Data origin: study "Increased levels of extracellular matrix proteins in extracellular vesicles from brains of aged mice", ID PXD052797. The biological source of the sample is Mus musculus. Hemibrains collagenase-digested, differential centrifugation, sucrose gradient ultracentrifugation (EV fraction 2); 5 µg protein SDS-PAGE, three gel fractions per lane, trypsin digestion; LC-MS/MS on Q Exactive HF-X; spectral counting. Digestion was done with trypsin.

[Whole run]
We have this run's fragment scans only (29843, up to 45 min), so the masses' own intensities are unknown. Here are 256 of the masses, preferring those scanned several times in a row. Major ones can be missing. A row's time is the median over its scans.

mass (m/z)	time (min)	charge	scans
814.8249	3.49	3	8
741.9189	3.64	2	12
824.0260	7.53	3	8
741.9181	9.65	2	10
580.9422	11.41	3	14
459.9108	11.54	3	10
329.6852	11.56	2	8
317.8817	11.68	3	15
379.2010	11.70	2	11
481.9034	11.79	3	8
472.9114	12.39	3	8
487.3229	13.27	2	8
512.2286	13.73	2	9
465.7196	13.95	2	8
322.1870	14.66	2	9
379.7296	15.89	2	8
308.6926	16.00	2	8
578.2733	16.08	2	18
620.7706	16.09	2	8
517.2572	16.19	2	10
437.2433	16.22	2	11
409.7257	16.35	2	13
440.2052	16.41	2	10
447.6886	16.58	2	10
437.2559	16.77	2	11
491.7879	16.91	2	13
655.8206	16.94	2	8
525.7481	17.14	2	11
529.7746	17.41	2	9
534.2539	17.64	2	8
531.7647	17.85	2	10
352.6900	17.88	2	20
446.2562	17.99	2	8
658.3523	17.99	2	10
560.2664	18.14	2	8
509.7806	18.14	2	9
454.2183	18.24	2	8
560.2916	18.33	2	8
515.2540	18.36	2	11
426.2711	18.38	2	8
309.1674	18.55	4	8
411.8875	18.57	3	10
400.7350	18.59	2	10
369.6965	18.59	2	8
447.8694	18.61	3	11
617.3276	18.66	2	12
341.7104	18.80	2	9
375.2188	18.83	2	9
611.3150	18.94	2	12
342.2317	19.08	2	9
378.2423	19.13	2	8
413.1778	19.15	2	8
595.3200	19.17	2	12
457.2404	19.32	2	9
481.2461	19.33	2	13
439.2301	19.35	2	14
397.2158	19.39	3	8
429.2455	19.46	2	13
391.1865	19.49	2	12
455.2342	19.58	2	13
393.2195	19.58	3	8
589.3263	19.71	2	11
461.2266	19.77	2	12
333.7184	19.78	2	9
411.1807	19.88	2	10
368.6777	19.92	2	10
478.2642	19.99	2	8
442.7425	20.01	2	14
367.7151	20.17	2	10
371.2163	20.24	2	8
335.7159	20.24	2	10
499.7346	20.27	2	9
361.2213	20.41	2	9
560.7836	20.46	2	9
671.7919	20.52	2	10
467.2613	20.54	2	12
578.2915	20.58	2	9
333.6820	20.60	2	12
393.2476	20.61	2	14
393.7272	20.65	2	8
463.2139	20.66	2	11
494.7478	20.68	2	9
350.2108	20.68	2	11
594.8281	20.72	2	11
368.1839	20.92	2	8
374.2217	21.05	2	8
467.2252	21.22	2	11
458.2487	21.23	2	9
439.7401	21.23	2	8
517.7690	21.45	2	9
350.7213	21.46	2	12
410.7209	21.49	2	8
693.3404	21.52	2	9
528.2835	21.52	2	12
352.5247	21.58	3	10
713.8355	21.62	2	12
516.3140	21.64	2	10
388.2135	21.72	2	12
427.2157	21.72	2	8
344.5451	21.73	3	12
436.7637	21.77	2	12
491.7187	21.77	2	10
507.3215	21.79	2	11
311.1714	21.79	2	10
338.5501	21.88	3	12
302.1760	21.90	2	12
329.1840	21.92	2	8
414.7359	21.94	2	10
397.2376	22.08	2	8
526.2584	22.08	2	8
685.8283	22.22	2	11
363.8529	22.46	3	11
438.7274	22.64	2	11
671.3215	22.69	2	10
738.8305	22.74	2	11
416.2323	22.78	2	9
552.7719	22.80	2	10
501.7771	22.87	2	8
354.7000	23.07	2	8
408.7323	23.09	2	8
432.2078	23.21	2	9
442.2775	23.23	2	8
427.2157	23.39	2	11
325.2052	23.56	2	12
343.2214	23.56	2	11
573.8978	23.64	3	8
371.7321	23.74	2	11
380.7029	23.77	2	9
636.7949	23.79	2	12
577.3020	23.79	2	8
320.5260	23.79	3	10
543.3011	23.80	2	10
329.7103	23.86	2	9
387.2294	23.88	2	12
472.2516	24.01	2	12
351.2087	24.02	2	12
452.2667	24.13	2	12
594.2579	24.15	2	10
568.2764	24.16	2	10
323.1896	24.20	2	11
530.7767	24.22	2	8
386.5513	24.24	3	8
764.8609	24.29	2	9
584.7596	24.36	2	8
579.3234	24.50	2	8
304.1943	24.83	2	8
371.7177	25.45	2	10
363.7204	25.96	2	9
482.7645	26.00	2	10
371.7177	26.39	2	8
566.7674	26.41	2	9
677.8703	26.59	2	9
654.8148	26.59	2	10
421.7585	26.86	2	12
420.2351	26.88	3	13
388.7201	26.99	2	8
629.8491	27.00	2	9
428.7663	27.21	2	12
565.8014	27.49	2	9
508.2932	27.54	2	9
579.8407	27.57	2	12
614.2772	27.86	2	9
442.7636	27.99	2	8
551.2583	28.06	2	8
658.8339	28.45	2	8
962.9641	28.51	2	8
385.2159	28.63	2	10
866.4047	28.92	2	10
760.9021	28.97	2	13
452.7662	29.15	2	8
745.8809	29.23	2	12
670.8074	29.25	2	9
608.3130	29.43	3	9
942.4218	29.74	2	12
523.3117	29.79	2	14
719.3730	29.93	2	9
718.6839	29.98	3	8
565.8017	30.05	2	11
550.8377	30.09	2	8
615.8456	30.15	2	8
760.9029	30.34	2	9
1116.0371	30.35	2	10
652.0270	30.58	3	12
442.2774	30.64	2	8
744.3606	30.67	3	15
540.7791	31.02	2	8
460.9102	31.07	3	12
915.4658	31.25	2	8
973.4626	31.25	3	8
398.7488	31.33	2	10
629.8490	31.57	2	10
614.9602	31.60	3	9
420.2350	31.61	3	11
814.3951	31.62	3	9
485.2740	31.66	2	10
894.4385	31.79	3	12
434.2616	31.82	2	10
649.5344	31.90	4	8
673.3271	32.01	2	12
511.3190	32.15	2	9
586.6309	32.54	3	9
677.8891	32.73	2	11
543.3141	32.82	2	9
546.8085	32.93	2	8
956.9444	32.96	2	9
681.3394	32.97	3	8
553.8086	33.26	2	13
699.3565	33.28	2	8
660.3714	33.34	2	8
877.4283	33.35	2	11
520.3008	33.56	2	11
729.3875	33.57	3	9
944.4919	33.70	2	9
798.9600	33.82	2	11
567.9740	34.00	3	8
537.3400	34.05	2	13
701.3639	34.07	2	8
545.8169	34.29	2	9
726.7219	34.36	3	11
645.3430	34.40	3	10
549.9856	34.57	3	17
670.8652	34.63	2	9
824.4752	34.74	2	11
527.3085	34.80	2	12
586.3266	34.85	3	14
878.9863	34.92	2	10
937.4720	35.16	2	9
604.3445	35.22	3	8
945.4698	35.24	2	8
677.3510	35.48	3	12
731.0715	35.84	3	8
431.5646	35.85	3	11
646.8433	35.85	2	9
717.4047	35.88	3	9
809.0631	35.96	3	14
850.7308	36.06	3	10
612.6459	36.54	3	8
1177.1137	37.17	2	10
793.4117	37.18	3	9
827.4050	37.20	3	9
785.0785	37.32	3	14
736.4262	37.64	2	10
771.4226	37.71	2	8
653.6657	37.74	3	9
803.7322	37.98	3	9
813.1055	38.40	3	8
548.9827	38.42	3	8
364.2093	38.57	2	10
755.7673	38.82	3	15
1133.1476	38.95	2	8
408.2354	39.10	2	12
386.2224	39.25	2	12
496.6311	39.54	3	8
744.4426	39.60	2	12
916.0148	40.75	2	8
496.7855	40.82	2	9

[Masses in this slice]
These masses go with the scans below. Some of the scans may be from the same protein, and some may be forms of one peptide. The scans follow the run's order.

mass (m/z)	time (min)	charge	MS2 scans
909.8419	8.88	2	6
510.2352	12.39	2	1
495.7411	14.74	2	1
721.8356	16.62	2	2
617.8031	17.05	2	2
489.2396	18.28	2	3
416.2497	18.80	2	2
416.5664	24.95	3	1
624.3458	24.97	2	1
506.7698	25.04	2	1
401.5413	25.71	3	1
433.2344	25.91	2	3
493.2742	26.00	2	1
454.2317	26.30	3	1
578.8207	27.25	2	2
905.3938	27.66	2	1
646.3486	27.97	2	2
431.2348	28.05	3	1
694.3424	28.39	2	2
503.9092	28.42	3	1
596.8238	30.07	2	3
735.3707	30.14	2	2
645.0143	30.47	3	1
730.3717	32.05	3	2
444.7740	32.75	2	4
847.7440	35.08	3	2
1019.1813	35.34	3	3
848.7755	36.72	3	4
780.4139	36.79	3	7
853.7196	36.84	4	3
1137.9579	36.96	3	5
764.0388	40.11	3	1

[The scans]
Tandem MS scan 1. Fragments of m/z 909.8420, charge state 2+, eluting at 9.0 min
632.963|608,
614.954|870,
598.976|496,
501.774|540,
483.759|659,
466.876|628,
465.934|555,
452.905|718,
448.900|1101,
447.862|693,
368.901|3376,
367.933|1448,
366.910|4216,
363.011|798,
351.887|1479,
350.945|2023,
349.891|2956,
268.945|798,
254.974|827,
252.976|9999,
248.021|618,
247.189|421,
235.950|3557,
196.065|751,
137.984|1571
Putative peptide: not identified

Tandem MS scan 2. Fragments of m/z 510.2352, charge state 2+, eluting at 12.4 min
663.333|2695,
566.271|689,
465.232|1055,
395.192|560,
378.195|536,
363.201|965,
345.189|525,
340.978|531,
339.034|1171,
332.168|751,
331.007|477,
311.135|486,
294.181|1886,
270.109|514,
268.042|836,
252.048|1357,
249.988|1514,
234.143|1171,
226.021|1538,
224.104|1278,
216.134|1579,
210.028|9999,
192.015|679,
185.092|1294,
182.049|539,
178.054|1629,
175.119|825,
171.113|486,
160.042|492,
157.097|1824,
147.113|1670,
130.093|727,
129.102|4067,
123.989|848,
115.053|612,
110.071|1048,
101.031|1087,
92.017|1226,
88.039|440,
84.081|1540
Putative peptide: DGPSPTSGSSK [almost certain]
Source protein: Ryanodine receptor 2 (Ryr2, E9Q401)
Peak identities:
ion	m/z
y1	147.113
y2	234.143
y4	378.195
y5	465.232
y6	566.271
y7	663.333
y7++	332.168
b3	270.109
y1-H2O	129.102
y2-H2O	216.134
a1	88.039
immonium K-NH3	84.081

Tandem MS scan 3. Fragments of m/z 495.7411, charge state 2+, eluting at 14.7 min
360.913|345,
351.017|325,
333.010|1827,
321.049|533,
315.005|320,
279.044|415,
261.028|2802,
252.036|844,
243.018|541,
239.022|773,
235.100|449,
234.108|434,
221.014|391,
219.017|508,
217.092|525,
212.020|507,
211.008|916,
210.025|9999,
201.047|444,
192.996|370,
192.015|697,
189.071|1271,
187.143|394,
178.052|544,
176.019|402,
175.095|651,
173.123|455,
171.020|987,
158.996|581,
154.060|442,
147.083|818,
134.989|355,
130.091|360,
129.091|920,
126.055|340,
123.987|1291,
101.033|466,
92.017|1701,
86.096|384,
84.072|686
Putative peptide: SEGQVDVEK [about even]
Source protein: Ryanodine receptor 2 (Ryr2, E9Q401), if the peptide is right
Peak identities: none

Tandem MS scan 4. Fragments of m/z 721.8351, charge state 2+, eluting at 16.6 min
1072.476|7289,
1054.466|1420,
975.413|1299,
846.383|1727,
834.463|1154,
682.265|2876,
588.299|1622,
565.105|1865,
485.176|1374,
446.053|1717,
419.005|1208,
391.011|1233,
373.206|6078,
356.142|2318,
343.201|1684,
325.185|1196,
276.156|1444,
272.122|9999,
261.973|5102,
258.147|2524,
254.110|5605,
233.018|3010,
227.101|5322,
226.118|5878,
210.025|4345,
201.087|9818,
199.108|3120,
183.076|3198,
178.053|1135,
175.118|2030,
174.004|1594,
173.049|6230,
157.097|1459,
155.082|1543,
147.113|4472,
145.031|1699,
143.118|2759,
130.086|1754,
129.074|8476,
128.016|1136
Putative peptide: EAAVPEEEGGTPEK [almost certain]
Source protein: Ryanodine receptor 2 (Ryr2, E9Q401)
Peak identities:
ion	m/z
y1	147.113
y2	276.156
y3	373.206
y6	588.299
y8	846.383
y9	975.413
y10	1072.476
b2	201.087
b3	272.122
y1-NH3	130.086
y2-H2O	258.147
y10-H2O	1054.466
b2-H2O	183.076
b3-H2O	254.110
int TP	199.108
int PE	227.101
int PEE	356.142

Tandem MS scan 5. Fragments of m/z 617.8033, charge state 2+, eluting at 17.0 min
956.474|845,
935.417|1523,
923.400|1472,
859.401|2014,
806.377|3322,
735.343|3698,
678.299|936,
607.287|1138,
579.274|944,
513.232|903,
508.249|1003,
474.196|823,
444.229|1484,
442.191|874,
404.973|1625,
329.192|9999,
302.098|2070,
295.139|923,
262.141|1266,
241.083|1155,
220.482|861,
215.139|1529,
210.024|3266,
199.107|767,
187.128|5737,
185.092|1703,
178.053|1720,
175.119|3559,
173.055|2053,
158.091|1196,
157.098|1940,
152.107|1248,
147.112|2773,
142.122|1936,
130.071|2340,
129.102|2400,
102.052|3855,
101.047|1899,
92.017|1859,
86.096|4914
Putative peptide: LTPSQEAM[Oxidation]VDK [almost certain]
Source protein: Ryanodine receptor 2 (Ryr2, E9Q401)
Peak identities:
ion	m/z
y1	147.112
y2	262.141
y4	508.249
y5	579.274
y8	923.400
b2	215.139
y1-H2O	129.102
y9-CH4SO	956.474
immonium L/I	86.096
Probable second peptide in the scan: DGEEAGAYDGPR (2+, m/z 618.76): b2 173.055, y1 175.119, b3 302.098, y3 329.192, y5 607.287, y7 735.343, y8 806.377, y9 935.417

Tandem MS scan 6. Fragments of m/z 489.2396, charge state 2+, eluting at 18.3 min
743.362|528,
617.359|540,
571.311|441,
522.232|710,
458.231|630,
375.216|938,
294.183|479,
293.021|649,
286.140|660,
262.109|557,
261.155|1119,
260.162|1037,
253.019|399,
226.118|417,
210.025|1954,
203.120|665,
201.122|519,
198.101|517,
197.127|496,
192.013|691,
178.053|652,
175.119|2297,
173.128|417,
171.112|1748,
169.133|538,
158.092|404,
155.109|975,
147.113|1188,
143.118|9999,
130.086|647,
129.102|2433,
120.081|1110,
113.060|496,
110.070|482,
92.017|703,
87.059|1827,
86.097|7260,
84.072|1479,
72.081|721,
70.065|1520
Putative peptide: GLGDIM[Oxidation]NNK [almost certain]
Source protein: Ryanodine receptor 2 (Ryr2, E9Q401) (or a close relative)
Peak identities:
ion	m/z
y1	147.113
y2	261.155
y4	522.232
b2	171.112
y1-H2O	129.102
y1-NH3	130.086
a2	143.118
int LGD	286.140
immonium L/I	86.097

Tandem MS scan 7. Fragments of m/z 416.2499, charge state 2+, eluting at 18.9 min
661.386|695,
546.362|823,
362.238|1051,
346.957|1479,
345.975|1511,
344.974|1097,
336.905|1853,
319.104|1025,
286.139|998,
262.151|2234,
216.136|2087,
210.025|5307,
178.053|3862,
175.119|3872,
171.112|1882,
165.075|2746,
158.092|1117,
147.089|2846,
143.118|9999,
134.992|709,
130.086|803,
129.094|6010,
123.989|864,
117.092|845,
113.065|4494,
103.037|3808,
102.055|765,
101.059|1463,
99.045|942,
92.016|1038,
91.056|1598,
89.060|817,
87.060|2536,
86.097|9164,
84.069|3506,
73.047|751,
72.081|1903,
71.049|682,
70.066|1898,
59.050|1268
Putative peptide: GLDALSKK [highly likely]
Source protein: Ryanodine receptor 2 (Ryr2, E9Q401)
Peak identities:
ion	m/z
y3	362.238
y5	546.362
y6	661.386
b2	171.112
b3	286.139
y1-NH3	130.086
a2	143.118
immonium L/I	86.097

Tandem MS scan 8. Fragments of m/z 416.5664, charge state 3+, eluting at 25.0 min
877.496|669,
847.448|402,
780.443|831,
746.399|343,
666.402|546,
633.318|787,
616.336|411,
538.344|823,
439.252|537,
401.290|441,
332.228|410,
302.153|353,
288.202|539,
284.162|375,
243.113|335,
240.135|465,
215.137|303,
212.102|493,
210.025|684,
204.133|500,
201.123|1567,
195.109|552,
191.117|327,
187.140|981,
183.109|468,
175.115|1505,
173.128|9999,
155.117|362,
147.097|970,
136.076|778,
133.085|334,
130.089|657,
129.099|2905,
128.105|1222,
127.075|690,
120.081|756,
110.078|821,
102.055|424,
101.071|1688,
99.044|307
Putative peptide: TVTVTLGDEKGK [almost certain]
Source protein: Ryanodine receptor 2 (Ryr2, E9Q401)
Peak identities:
ion	m/z
y2	204.133
y3	332.228
y6	633.318
y7	746.399
y8	847.448
b2	201.123
b3-H2O	284.162
a2	173.128
int TL	215.137
immonium E	102.055

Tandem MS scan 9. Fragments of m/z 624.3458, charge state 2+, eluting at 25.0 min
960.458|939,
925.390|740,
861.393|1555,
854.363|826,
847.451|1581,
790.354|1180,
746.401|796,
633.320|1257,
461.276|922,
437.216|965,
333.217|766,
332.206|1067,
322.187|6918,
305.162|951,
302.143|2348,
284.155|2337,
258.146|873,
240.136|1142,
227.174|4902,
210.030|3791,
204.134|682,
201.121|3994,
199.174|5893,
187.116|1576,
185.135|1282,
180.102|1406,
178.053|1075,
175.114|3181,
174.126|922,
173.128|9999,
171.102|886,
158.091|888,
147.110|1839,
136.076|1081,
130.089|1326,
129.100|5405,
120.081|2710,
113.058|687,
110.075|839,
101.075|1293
Same neutral mass as scan 8, in a different charge state and at about the same time. Recurring here: that scan's b2, y2, y6, y7 and y8.
Putative peptide: TVTVTLGDEKGK [almost certain]
Source protein: Ryanodine receptor 2 (Ryr2, E9Q401)
Peak identities:
ion	m/z
y1	147.110
y2	204.134
y4	461.276
y6	633.320
y7	746.401
y8	847.451
b2	201.121
b3-H2O	284.155
a2	173.128

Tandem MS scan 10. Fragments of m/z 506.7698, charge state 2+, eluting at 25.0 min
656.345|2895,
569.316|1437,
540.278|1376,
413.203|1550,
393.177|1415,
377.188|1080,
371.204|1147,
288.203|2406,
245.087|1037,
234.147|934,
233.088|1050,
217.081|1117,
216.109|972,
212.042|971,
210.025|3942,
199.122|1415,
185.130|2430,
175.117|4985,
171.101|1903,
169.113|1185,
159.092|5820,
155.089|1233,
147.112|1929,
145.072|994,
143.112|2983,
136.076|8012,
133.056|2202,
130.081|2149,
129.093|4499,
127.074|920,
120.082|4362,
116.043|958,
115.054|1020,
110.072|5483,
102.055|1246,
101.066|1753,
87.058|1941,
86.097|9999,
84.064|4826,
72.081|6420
Putative peptide: VAWSGSHIR [almost certain]
Source protein: Ryanodine receptor 2 (Ryr2, E9Q401)
Peak identities:
ion	m/z
y1	175.117
y2	288.203
y5	569.316
y6	656.345
y7-NH3++	413.203
immonium V	72.081
immonium L/I	86.097
immonium H	110.072
immonium W	159.092

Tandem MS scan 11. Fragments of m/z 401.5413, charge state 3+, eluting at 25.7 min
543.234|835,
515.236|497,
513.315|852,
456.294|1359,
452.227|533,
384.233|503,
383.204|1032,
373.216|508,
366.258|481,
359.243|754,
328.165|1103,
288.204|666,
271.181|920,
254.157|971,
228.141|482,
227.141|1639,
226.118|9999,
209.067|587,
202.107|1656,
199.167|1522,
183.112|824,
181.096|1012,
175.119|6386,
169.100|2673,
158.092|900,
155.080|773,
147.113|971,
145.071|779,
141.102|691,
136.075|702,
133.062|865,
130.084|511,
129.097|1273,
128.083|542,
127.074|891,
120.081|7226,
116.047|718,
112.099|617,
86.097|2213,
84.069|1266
Putative peptide: RPEC[Carbamidomethyl]FGPALR [almost certain]
Source protein: Ryanodine receptor 2 (Ryr2, E9Q401) (or a close relative)
Peak identities:
ion	m/z
y1	175.119
y2	288.204
y3	359.243
y4	456.294
y5	513.315
b3	383.204
b4	543.234
y1-NH3	158.092
y2-NH3	271.181
a4	515.236
int GP	155.080
int GPA	226.118
immonium L/I	86.097
immonium F	120.081

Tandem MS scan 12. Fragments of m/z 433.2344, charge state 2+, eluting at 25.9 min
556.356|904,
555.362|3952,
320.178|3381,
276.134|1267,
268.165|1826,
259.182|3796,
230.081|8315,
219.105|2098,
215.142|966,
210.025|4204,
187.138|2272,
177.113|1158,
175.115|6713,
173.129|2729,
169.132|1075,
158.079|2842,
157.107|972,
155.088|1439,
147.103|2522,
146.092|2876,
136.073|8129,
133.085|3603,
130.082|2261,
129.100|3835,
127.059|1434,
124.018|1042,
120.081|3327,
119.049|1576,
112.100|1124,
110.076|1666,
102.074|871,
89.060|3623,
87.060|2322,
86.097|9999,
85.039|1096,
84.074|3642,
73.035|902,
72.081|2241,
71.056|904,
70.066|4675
Putative peptide: YM[Oxidation]PGLLR [about even]
Source protein: Ryanodine receptor 2 (Ryr2, E9Q401), if the peptide is right
Peak identities:
ion	m/z
y5	555.362
y1-H2O	157.107
immonium P	70.066
immonium L/I	86.097

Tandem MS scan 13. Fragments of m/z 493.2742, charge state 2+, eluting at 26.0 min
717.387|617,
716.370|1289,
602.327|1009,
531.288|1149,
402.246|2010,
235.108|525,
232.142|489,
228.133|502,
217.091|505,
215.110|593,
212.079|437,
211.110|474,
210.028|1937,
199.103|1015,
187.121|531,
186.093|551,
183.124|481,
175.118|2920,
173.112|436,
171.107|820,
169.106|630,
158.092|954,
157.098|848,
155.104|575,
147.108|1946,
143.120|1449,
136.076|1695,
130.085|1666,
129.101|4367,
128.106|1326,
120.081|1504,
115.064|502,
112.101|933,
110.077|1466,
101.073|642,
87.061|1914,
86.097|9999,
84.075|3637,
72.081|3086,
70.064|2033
Putative peptide: VGINAEGLGR [almost certain]
Source protein: Synaptotagmin-6 (Syt6, Q9R0N8)
Peak identities:
ion	m/z
y1	175.118
y2	232.142
y4	402.246
y5	531.288
y6	602.327
y7	716.370
b2	157.098
y1-NH3	158.092
a2	129.101
int IN	228.133
immonium V	72.081
immonium L/I	86.097

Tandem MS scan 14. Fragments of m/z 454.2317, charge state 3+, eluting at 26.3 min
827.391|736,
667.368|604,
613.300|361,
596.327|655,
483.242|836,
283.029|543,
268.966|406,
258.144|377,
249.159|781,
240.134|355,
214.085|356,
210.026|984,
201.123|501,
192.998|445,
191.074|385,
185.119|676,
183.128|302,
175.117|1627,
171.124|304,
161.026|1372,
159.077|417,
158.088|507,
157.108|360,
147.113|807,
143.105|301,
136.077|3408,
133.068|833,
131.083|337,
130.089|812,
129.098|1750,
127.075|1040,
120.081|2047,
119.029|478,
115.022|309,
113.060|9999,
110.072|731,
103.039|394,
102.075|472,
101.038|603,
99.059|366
Putative peptide: LYSAVC[Carbamidomethyl]ALGNHR [highly likely]
Source protein: Ryanodine receptor 2 (Ryr2, E9Q401)
Peak identities:
ion	m/z
y1	175.117
y4	483.242
y5	596.327
y6	667.368
y7	827.391
y1-H2O	157.108
a2	249.159
int SAV-H2O	240.134
int SAV	258.144
immonium H	110.072
immonium Y	136.077

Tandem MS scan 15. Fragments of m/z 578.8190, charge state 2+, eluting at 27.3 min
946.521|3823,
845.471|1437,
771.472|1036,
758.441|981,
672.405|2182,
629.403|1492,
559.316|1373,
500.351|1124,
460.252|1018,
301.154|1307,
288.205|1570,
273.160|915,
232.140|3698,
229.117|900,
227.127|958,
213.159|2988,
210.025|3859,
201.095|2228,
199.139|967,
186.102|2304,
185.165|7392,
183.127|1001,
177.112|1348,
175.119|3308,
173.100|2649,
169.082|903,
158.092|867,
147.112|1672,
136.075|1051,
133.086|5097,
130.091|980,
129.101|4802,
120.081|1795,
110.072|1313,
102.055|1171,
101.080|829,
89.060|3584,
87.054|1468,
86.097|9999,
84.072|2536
Putative peptide: AEGQVLVLDGR [almost certain]
Source protein: Large ribosomal subunit protein uL13 (Rpl13a, P19253)
Peak identities:
ion	m/z
y1	175.119
y2	232.140
y4	460.252
y5	559.316
y6	672.405
y7	771.472
y1-NH3	158.092
immonium L/I	86.097
immonium E	102.055

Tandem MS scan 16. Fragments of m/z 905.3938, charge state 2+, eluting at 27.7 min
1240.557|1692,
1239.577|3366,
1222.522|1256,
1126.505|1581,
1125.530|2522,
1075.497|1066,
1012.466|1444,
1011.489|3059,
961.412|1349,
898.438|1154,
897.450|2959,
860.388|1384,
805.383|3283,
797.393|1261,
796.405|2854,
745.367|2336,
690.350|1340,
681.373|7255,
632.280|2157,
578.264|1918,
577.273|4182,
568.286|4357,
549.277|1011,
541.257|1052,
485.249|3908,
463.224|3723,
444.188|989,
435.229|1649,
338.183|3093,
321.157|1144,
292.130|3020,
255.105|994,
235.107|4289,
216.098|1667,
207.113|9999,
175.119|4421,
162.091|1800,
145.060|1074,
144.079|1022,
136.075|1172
Putative peptide: SFGSQNNNTDIM[Oxidation]FYR [almost certain]
Source protein: Ryanodine receptor 2 (Ryr2, E9Q401)
Peak identities:
ion	m/z
y1	175.119
y2	338.183
y3	485.249
y4	632.280
y5	745.367
y6	860.388
y8	1075.497
b2	235.107
b3	292.130
y2-NH3	321.157
y4-CH4SO	568.286
y5-CH4SO	681.373
y7-CH4SO	897.450
y8-CH4SO	1011.489
y9-CH4SO	1125.530
y10-CH4SO	1239.577
a2	207.113
immonium Y	136.075

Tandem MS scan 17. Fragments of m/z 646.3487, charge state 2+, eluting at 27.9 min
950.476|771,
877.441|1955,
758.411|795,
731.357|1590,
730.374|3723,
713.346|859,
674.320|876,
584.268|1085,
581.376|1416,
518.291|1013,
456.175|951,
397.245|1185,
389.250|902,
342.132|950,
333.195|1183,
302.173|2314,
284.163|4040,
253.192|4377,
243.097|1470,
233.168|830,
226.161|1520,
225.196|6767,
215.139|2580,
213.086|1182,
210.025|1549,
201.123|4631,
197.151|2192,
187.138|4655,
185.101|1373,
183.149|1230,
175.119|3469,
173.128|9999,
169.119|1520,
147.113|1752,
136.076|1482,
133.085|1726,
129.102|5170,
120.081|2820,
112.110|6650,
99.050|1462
Putative peptide: SITLFPDENKK [almost certain]
Source protein: Ryanodine receptor 2 (Ryr2, E9Q401)
Peak identities:
ion	m/z
y1	147.113
y3	389.250
y4	518.291
y6	730.374
y7	877.441
b2	201.123
b3	302.173
y1-H2O	129.102
y6-NH3	713.346
b3-H2O	284.163
b4-H2O	397.245
a2	173.128
int PDE	342.132
int PDEN	456.175
int PDENK	584.268
immonium F	120.081

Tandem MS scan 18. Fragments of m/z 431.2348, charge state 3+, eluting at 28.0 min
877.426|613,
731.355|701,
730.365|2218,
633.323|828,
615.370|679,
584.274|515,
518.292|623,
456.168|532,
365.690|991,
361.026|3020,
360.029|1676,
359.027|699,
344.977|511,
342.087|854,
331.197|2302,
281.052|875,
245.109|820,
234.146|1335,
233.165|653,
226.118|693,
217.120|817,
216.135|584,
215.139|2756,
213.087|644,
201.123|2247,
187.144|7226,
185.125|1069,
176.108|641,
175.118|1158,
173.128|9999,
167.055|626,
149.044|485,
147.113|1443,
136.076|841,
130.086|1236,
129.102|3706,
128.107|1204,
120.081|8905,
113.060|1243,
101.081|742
Same neutral mass as scan 17, in a different charge state and at about the same time. Shared peaks include scan 17's b2, y1, y4 and y6.
Putative peptide: SITLFPDENKK [almost certain]
Source protein: Ryanodine receptor 2 (Ryr2, E9Q401)
Peak identities:
ion	m/z
y1	147.113
y4	518.292
y5	633.323
y6	730.365
y6++	365.690
b2	201.123
y1-H2O	129.102
y1-NH3	130.086
a2	173.128
int IT-CO	187.144
int PD	213.087
int IT	215.139
immonium F	120.081

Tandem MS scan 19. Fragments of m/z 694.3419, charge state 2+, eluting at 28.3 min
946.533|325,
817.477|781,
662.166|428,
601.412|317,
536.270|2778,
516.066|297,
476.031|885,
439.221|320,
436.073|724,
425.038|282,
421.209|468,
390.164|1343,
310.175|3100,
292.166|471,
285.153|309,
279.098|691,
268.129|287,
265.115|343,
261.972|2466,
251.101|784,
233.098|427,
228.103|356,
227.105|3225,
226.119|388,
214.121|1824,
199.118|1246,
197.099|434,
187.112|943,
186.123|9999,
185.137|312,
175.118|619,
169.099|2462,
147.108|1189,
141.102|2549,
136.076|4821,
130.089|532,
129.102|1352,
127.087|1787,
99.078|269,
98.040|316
Putative peptide: YDYESETLIVR [almost certain]
Source protein: Synaptotagmin-6 (Syt6, Q9R0N8)
Peak identities:
ion	m/z
y1	175.118
y5	601.412
y7	817.477
y8	946.533
b2	279.098
a2	251.101
immonium Y	136.076

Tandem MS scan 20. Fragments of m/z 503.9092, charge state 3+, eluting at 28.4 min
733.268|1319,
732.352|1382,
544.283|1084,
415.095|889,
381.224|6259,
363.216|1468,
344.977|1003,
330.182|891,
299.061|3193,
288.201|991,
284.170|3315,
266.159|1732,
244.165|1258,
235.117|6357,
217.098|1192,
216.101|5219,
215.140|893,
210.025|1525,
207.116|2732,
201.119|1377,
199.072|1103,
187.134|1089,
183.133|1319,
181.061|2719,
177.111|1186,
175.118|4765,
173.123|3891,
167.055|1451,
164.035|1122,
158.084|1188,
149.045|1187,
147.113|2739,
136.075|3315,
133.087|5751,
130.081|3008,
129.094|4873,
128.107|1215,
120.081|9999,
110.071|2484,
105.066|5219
Putative peptide: SQFSLTNGMYPHK [almost certain]
Source protein: Large ribosomal subunit protein eL6 (Rpl6, P47911)
Peak identities:
ion	m/z
y1	147.113
y2	284.170
y3	381.224
y4	544.283
y6	732.352
b2	216.101
y2-H2O	266.159
y3-H2O	363.216
b2-NH3	199.072
immonium H	110.071
immonium F	120.081
immonium Y	136.075

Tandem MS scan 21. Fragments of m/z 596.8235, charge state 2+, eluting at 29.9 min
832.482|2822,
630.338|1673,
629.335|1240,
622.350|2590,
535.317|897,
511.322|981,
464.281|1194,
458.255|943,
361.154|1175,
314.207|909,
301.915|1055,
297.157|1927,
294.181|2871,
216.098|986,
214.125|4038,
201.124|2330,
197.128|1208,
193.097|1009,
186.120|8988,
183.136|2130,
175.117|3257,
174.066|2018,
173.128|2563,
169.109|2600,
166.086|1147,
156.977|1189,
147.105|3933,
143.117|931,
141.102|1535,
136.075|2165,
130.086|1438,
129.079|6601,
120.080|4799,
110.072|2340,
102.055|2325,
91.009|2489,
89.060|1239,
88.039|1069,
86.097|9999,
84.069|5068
Putative peptide: NVM[Oxidation]PLSAGLFK [almost certain]
Source protein: Ryanodine receptor 2 (Ryr2, E9Q401)
Peak identities:
ion	m/z
y2	294.181
y4	464.281
y5	535.317
y6	622.350
y8	832.482
b3	361.154
y1-NH3	130.086
a2	186.120
int SAG	216.098
immonium L/I	86.097
immonium F	120.080

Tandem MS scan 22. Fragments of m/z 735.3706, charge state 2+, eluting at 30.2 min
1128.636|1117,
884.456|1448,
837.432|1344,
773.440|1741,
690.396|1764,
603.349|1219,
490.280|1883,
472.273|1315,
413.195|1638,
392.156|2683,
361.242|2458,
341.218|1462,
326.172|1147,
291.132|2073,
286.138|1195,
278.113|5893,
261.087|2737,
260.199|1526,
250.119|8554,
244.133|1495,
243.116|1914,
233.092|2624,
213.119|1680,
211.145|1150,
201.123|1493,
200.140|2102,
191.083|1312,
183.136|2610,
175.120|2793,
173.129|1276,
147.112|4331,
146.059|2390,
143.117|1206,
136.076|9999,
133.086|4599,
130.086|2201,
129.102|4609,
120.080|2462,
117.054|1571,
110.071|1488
Putative peptide: NYNLQM[Oxidation]SLETLK [almost certain]
Source protein: Ryanodine receptor 2 (Ryr2, E9Q401)
Peak identities:
ion	m/z
y1	147.112
y2	260.199
y3	361.242
y4	490.280
y6	690.396
y7	837.432
b2	278.113
b3	392.156
y1-H2O	129.102
y1-NH3	130.086
y4-H2O	472.273
y7-CH4SO	773.440
b2-NH3	261.087
a2	250.119
int SL-CO	173.129
int SL	201.123
immonium Y	136.076

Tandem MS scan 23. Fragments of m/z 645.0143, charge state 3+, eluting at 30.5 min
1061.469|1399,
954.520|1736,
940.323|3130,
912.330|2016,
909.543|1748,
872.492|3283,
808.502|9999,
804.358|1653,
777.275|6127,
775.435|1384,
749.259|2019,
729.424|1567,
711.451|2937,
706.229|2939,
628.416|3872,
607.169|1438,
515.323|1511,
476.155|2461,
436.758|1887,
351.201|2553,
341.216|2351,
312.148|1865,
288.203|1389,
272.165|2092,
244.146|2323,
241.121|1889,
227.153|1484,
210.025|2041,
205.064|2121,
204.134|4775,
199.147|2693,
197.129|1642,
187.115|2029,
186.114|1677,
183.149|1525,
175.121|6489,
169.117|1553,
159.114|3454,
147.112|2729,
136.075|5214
Putative peptide: SVGM[Oxidation]IAGGTGITPM[Oxidation]LQVIR [highly likely]
Source protein: NADH-cytochrome b5 reductase 3 (Cyb5r3, Q9DCN2)
Peak identities:
ion	m/z
y1	175.121
y2	288.203
y4	515.323
y5	628.416
y6	775.435
y7	872.492
y7++	436.758
y6-CH4SO	711.451
y7-CH4SO	808.502
a2	159.114
int LQV	341.216

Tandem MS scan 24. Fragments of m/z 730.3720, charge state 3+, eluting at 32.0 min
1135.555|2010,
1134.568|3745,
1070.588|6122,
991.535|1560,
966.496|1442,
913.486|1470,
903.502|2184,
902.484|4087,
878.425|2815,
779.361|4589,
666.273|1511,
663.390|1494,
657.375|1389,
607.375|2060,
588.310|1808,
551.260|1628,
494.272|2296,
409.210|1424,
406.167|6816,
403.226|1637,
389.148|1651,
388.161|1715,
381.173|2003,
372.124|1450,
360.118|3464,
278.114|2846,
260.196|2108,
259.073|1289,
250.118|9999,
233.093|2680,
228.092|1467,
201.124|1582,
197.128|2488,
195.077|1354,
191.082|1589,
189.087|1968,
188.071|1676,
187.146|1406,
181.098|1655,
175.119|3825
Putative peptide: NYQLTSGYKPAPM[Oxidation]DLSFIK [highly likely]
Source protein: Ryanodine receptor 2 (Ryr2, E9Q401)
Peak identities:
ion	m/z
y2	260.196
y5	607.375
y8	966.496
y10	1134.568
b2	278.114
b3	406.167
y10-CH4SO	1070.588
b3-H2O	388.161
b3-NH3	389.148
b10-NH3	1135.555
a2	250.118
int PM[Oxidation]D	360.118

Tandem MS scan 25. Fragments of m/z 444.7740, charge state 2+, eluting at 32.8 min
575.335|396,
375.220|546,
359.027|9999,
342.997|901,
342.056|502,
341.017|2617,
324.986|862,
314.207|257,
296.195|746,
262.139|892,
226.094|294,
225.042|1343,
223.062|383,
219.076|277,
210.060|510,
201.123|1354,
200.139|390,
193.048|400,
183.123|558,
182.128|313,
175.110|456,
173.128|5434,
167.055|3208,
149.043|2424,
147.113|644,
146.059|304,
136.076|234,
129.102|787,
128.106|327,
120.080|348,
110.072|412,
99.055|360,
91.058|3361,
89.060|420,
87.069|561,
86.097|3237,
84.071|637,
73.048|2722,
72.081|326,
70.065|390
Putative peptide: SIISLLDK [almost certain]
Source protein: Ryanodine receptor 2 (Ryr2, E9Q401) (or a close relative)
Peak identities:
ion	m/z
y1	147.113
y2	262.139
y3	375.220
y5	575.335
b2	201.123
b3	314.207
y1-H2O	129.102
b3-H2O	296.195
a2	173.128
immonium L/I	86.097

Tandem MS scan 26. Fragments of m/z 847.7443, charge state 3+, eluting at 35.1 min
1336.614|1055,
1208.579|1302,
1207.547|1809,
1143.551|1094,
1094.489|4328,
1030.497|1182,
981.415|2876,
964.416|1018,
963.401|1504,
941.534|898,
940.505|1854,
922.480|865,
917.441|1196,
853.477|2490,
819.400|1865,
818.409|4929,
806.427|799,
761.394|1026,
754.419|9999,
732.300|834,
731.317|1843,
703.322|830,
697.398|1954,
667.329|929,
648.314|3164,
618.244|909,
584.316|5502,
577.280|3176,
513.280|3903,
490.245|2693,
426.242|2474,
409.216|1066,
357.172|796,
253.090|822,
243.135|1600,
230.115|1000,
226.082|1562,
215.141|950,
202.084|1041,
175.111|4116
Putative peptide: AM[Oxidation]FDHLSYLLENSSVGLASPAM[Oxidation]R [highly likely]
Source protein: Ryanodine receptor 2 (Ryr2, E9Q401)
Peak identities:
ion	m/z
y4	490.245
y5	577.280
y6	648.314
y7	761.394
y8	818.409
b5	618.244
b6	731.317
b8	981.415
b9	1094.489
b11	1336.614
y5-CH4SO	513.280
y6-CH4SO	584.316
y7-CH4SO	697.398
y8-CH4SO	754.419
b8-H2O	963.401
b9-CH4SO	1030.497
a6	703.322

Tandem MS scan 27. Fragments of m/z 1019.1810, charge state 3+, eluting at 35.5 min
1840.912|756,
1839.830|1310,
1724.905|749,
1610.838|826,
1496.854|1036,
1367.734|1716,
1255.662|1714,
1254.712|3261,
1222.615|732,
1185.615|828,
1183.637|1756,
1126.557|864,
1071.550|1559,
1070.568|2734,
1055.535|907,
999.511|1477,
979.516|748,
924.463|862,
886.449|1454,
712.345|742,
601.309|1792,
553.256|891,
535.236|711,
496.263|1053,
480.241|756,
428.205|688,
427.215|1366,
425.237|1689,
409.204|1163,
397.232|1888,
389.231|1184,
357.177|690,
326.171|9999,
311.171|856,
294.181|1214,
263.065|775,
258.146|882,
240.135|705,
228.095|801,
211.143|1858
Putative peptide: GSTPLDVAAASVM[Oxidation]DNNELALALREPDLEK [about even]
Source protein: Ryanodine receptor 2 (Ryr2, E9Q401), if the peptide is right
Peak identities:
ion	m/z
y3	389.231
y5	601.309
y7	886.449
y9	1070.568
y10	1183.637
y11	1254.712
y13	1496.854
y14	1610.838
y15	1724.905
y2-H2O	258.146
y6-H2O	712.345
y6-NH3++	357.177
b3-H2O	228.095
b6-H2O	553.256
int PLDV	425.237
int TPLD	427.215

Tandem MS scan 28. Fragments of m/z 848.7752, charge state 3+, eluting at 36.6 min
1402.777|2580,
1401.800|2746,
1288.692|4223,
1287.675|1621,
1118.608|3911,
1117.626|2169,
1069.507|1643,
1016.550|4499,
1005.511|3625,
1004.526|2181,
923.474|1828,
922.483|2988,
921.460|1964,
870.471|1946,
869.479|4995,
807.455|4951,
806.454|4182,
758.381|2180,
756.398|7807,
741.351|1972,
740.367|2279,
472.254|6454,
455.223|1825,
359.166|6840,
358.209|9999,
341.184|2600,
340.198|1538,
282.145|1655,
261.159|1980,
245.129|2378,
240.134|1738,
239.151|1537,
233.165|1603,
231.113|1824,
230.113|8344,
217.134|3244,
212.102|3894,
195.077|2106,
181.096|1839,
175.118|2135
Putative peptide: QKVEGSEPTTPFNLFIGNLNPNK [highly likely]
Source protein: Nucleolin (Ncl, P09405)
Peak identities:
ion	m/z
y2	261.159
y3	358.209
y4	472.254
y7	756.398
y8	869.479
y9	1016.550
b7	758.381
b17++	923.474
y3-H2O	340.198
y3-NH3	341.184
y4-NH3	455.223
b2-H2O	239.151
b2-NH3	240.134
b7-H2O	740.367
b7-NH3	741.351

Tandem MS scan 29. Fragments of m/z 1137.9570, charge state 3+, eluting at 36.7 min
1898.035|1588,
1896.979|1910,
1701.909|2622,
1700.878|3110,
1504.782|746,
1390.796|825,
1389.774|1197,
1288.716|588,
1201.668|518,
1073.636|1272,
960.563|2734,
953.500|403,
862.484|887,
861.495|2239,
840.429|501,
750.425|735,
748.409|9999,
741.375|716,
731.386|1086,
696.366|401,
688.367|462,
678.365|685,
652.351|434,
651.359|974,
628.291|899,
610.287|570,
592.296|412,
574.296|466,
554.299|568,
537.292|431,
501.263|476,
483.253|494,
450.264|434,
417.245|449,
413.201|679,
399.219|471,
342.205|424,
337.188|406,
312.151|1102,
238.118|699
Putative peptide: DLLGPTVSLTQAAFTPVPVDTSQIVLPPHLER [highly likely]
Source protein: Ryanodine receptor 2 (Ryr2, E9Q401)
Peak identities:
ion	m/z
y3	417.245
y4	554.299
y5	651.359
y6	748.409
y7	861.495
y8	960.563
y9	1073.636
y11	1288.716
y12	1389.774
y13	1504.782
b3	342.205
b4	399.219
y6-NH3	731.386
int PVDT	413.201
int PPHLE	574.296
int PVDTSQ	628.291

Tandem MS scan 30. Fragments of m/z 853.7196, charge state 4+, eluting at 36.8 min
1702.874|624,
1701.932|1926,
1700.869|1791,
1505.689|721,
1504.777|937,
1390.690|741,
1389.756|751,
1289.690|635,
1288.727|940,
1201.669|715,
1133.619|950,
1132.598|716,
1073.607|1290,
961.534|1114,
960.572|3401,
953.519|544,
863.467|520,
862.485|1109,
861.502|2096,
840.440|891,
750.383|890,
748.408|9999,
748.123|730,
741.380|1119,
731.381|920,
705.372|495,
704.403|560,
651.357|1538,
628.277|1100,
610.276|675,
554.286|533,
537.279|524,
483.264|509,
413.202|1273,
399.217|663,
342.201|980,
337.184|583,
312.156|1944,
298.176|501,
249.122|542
Same neutral mass as scan 29, in a different charge state and at about the same time. Recurring here: that scan's b3, b4, y5, y6, y7, y8 and y11.
Putative peptide: DLLGPTVSLTQAAFTPVPVDTSQIVLPPHLER [about even]
Source protein: Ryanodine receptor 2 (Ryr2, E9Q401), if the peptide is right
Peak identities:
ion	m/z
y5	651.357
y6	748.408
y7	861.502
y8	960.572
y11	1288.727
b3	342.201
b4	399.217
y4-NH3	537.279
y6-NH3	731.381
int FT	249.122
int PTV	298.176
int PVD	312.156
int PVDT	413.202

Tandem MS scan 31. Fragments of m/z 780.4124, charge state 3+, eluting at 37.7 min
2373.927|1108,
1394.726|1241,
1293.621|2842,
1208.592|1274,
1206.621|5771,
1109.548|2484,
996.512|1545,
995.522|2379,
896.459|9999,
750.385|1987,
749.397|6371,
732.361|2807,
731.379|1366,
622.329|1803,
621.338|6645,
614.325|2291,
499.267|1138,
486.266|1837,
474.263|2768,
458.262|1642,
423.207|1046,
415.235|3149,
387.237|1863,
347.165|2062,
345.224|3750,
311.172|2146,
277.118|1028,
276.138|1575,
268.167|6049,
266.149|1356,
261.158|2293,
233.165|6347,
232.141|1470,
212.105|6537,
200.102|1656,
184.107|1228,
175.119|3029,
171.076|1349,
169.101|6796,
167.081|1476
Putative peptide: LFPAVFAQATSPNVFQFELGR [almost certain]
Source protein: Ryanodine receptor 2 (Ryr2, E9Q401)
Peak identities:
ion	m/z
y1	175.119
y2	232.141
y3	345.224
y4	474.263
y5	621.338
y5++	311.172
y6	749.397
y7	896.459
y8	995.522
y10	1206.621
y12	1394.726
b2	261.158
y6-H2O	731.379
y6-NH3	732.361
a2	233.165
int PN-CO	184.107
int AQ	200.102
int PN	212.105
int PAV	268.167
int FE	277.118
int FPAV	415.235

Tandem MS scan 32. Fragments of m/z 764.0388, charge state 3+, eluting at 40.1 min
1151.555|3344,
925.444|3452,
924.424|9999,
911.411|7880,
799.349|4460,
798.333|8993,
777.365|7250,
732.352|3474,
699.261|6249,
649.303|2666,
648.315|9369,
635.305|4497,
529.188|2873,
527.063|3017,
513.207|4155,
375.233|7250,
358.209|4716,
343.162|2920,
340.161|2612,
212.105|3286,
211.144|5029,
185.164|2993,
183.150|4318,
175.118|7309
Putative peptide: HDM[Oxidation]IGEVILDNLFEASDLSR [highly likely]
Source protein: Synaptotagmin-6 (Syt6, Q9R0N8)
Peak identities:
ion	m/z
y1	175.118
y3	375.233
y6	648.315
y7	777.365
y8	924.424
y10	1151.555
b4	513.207
b6	699.261
b7	798.333
b8	911.411
y3-NH3	358.209

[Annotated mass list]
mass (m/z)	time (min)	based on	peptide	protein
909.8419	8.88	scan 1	unknown	-
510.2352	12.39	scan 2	DGPSPTSGSSK	Ryr2
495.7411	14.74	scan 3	SEGQVDVEK (uncertain)	Ryr2, if the peptide is right
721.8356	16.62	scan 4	EAAVPEEEGGTPEK	Ryr2
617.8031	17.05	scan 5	LTPSQEAM[Oxidation]VDK	Ryr2
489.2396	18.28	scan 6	GLGDIM[Oxidation]NNK	Ryr2 (or a close relative)
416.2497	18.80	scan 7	GLDALSKK	Ryr2
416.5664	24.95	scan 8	TVTVTLGDEKGK	Ryr2
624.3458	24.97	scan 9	TVTVTLGDEKGK	Ryr2
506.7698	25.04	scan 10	VAWSGSHIR	Ryr2
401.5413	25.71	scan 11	RPEC[Carbamidomethyl]FGPALR	Ryr2 (or a close relative)
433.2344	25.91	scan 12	YM[Oxidation]PGLLR (uncertain)	Ryr2, if the peptide is right
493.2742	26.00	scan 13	VGINAEGLGR	Syt6
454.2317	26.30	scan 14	LYSAVC[Carbamidomethyl]ALGNHR	Ryr2
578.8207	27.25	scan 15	AEGQVLVLDGR	Rpl13a
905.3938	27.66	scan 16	SFGSQNNNTDIM[Oxidation]FYR	Ryr2
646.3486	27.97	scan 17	SITLFPDENKK	Ryr2
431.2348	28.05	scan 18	SITLFPDENKK	Ryr2
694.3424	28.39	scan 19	YDYESETLIVR	Syt6
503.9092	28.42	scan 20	SQFSLTNGMYPHK	Rpl6
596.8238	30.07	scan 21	NVM[Oxidation]PLSAGLFK	Ryr2
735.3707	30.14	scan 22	NYNLQM[Oxidation]SLETLK	Ryr2
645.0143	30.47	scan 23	SVGM[Oxidation]IAGGTGITPM[Oxidation]LQVIR	Cyb5r3
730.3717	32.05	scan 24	NYQLTSGYKPAPM[Oxidation]DLSFIK	Ryr2
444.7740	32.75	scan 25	SIISLLDK	Ryr2 (or a close relative)
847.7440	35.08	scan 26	AM[Oxidation]FDHLSYLLENSSVGLASPAM[Oxidation]R	Ryr2
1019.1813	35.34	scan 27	GSTPLDVAAASVM[Oxidation]DNNELALALREPDLEK (uncertain)	Ryr2, if the peptide is right
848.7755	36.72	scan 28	QKVEGSEPTTPFNLFIGNLNPNK	Ncl
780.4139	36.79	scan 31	LFPAVFAQATSPNVFQFELGR	Ryr2
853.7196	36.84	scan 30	DLLGPTVSLTQAAFTPVPVDTSQIVLPPHLER (uncertain)	Ryr2, if the peptide is right
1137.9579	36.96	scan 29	DLLGPTVSLTQAAFTPVPVDTSQIVLPPHLER	Ryr2
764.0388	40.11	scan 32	HDM[Oxidation]IGEVILDNLFEASDLSR	Syt6

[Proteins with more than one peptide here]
- Scans 2, 4, 5, 6, 7, 8, 9, 10, 11, 14, 16, 17, 18, 21, 22, 24, 25, 26, 29 and 31: 18 peptides of Ryanodine receptor 2 (Ryr2, E9Q401). These scans cover residues 282-290, 432-439, 596-603, 849-880, 930-941, 969-998, 1289-1303, 1464-1475, 1540-1560, 1563-1573, 1661-1672, 1736-1746, 1854-1867, 2144-2152, 2212-2234, 2326-2335 and 2359-2369 of its 4966 residues. 3 of the peptides could also come from a close relative. Scans 3, 12, 27 and 30 may belong here too.
- Scans 13, 19 and 32: 3 peptides of Synaptotagmin-6 (Syt6, Q9R0N8). These scans cover residues 240-250, 326-345 and 468-477 of its 511 residues.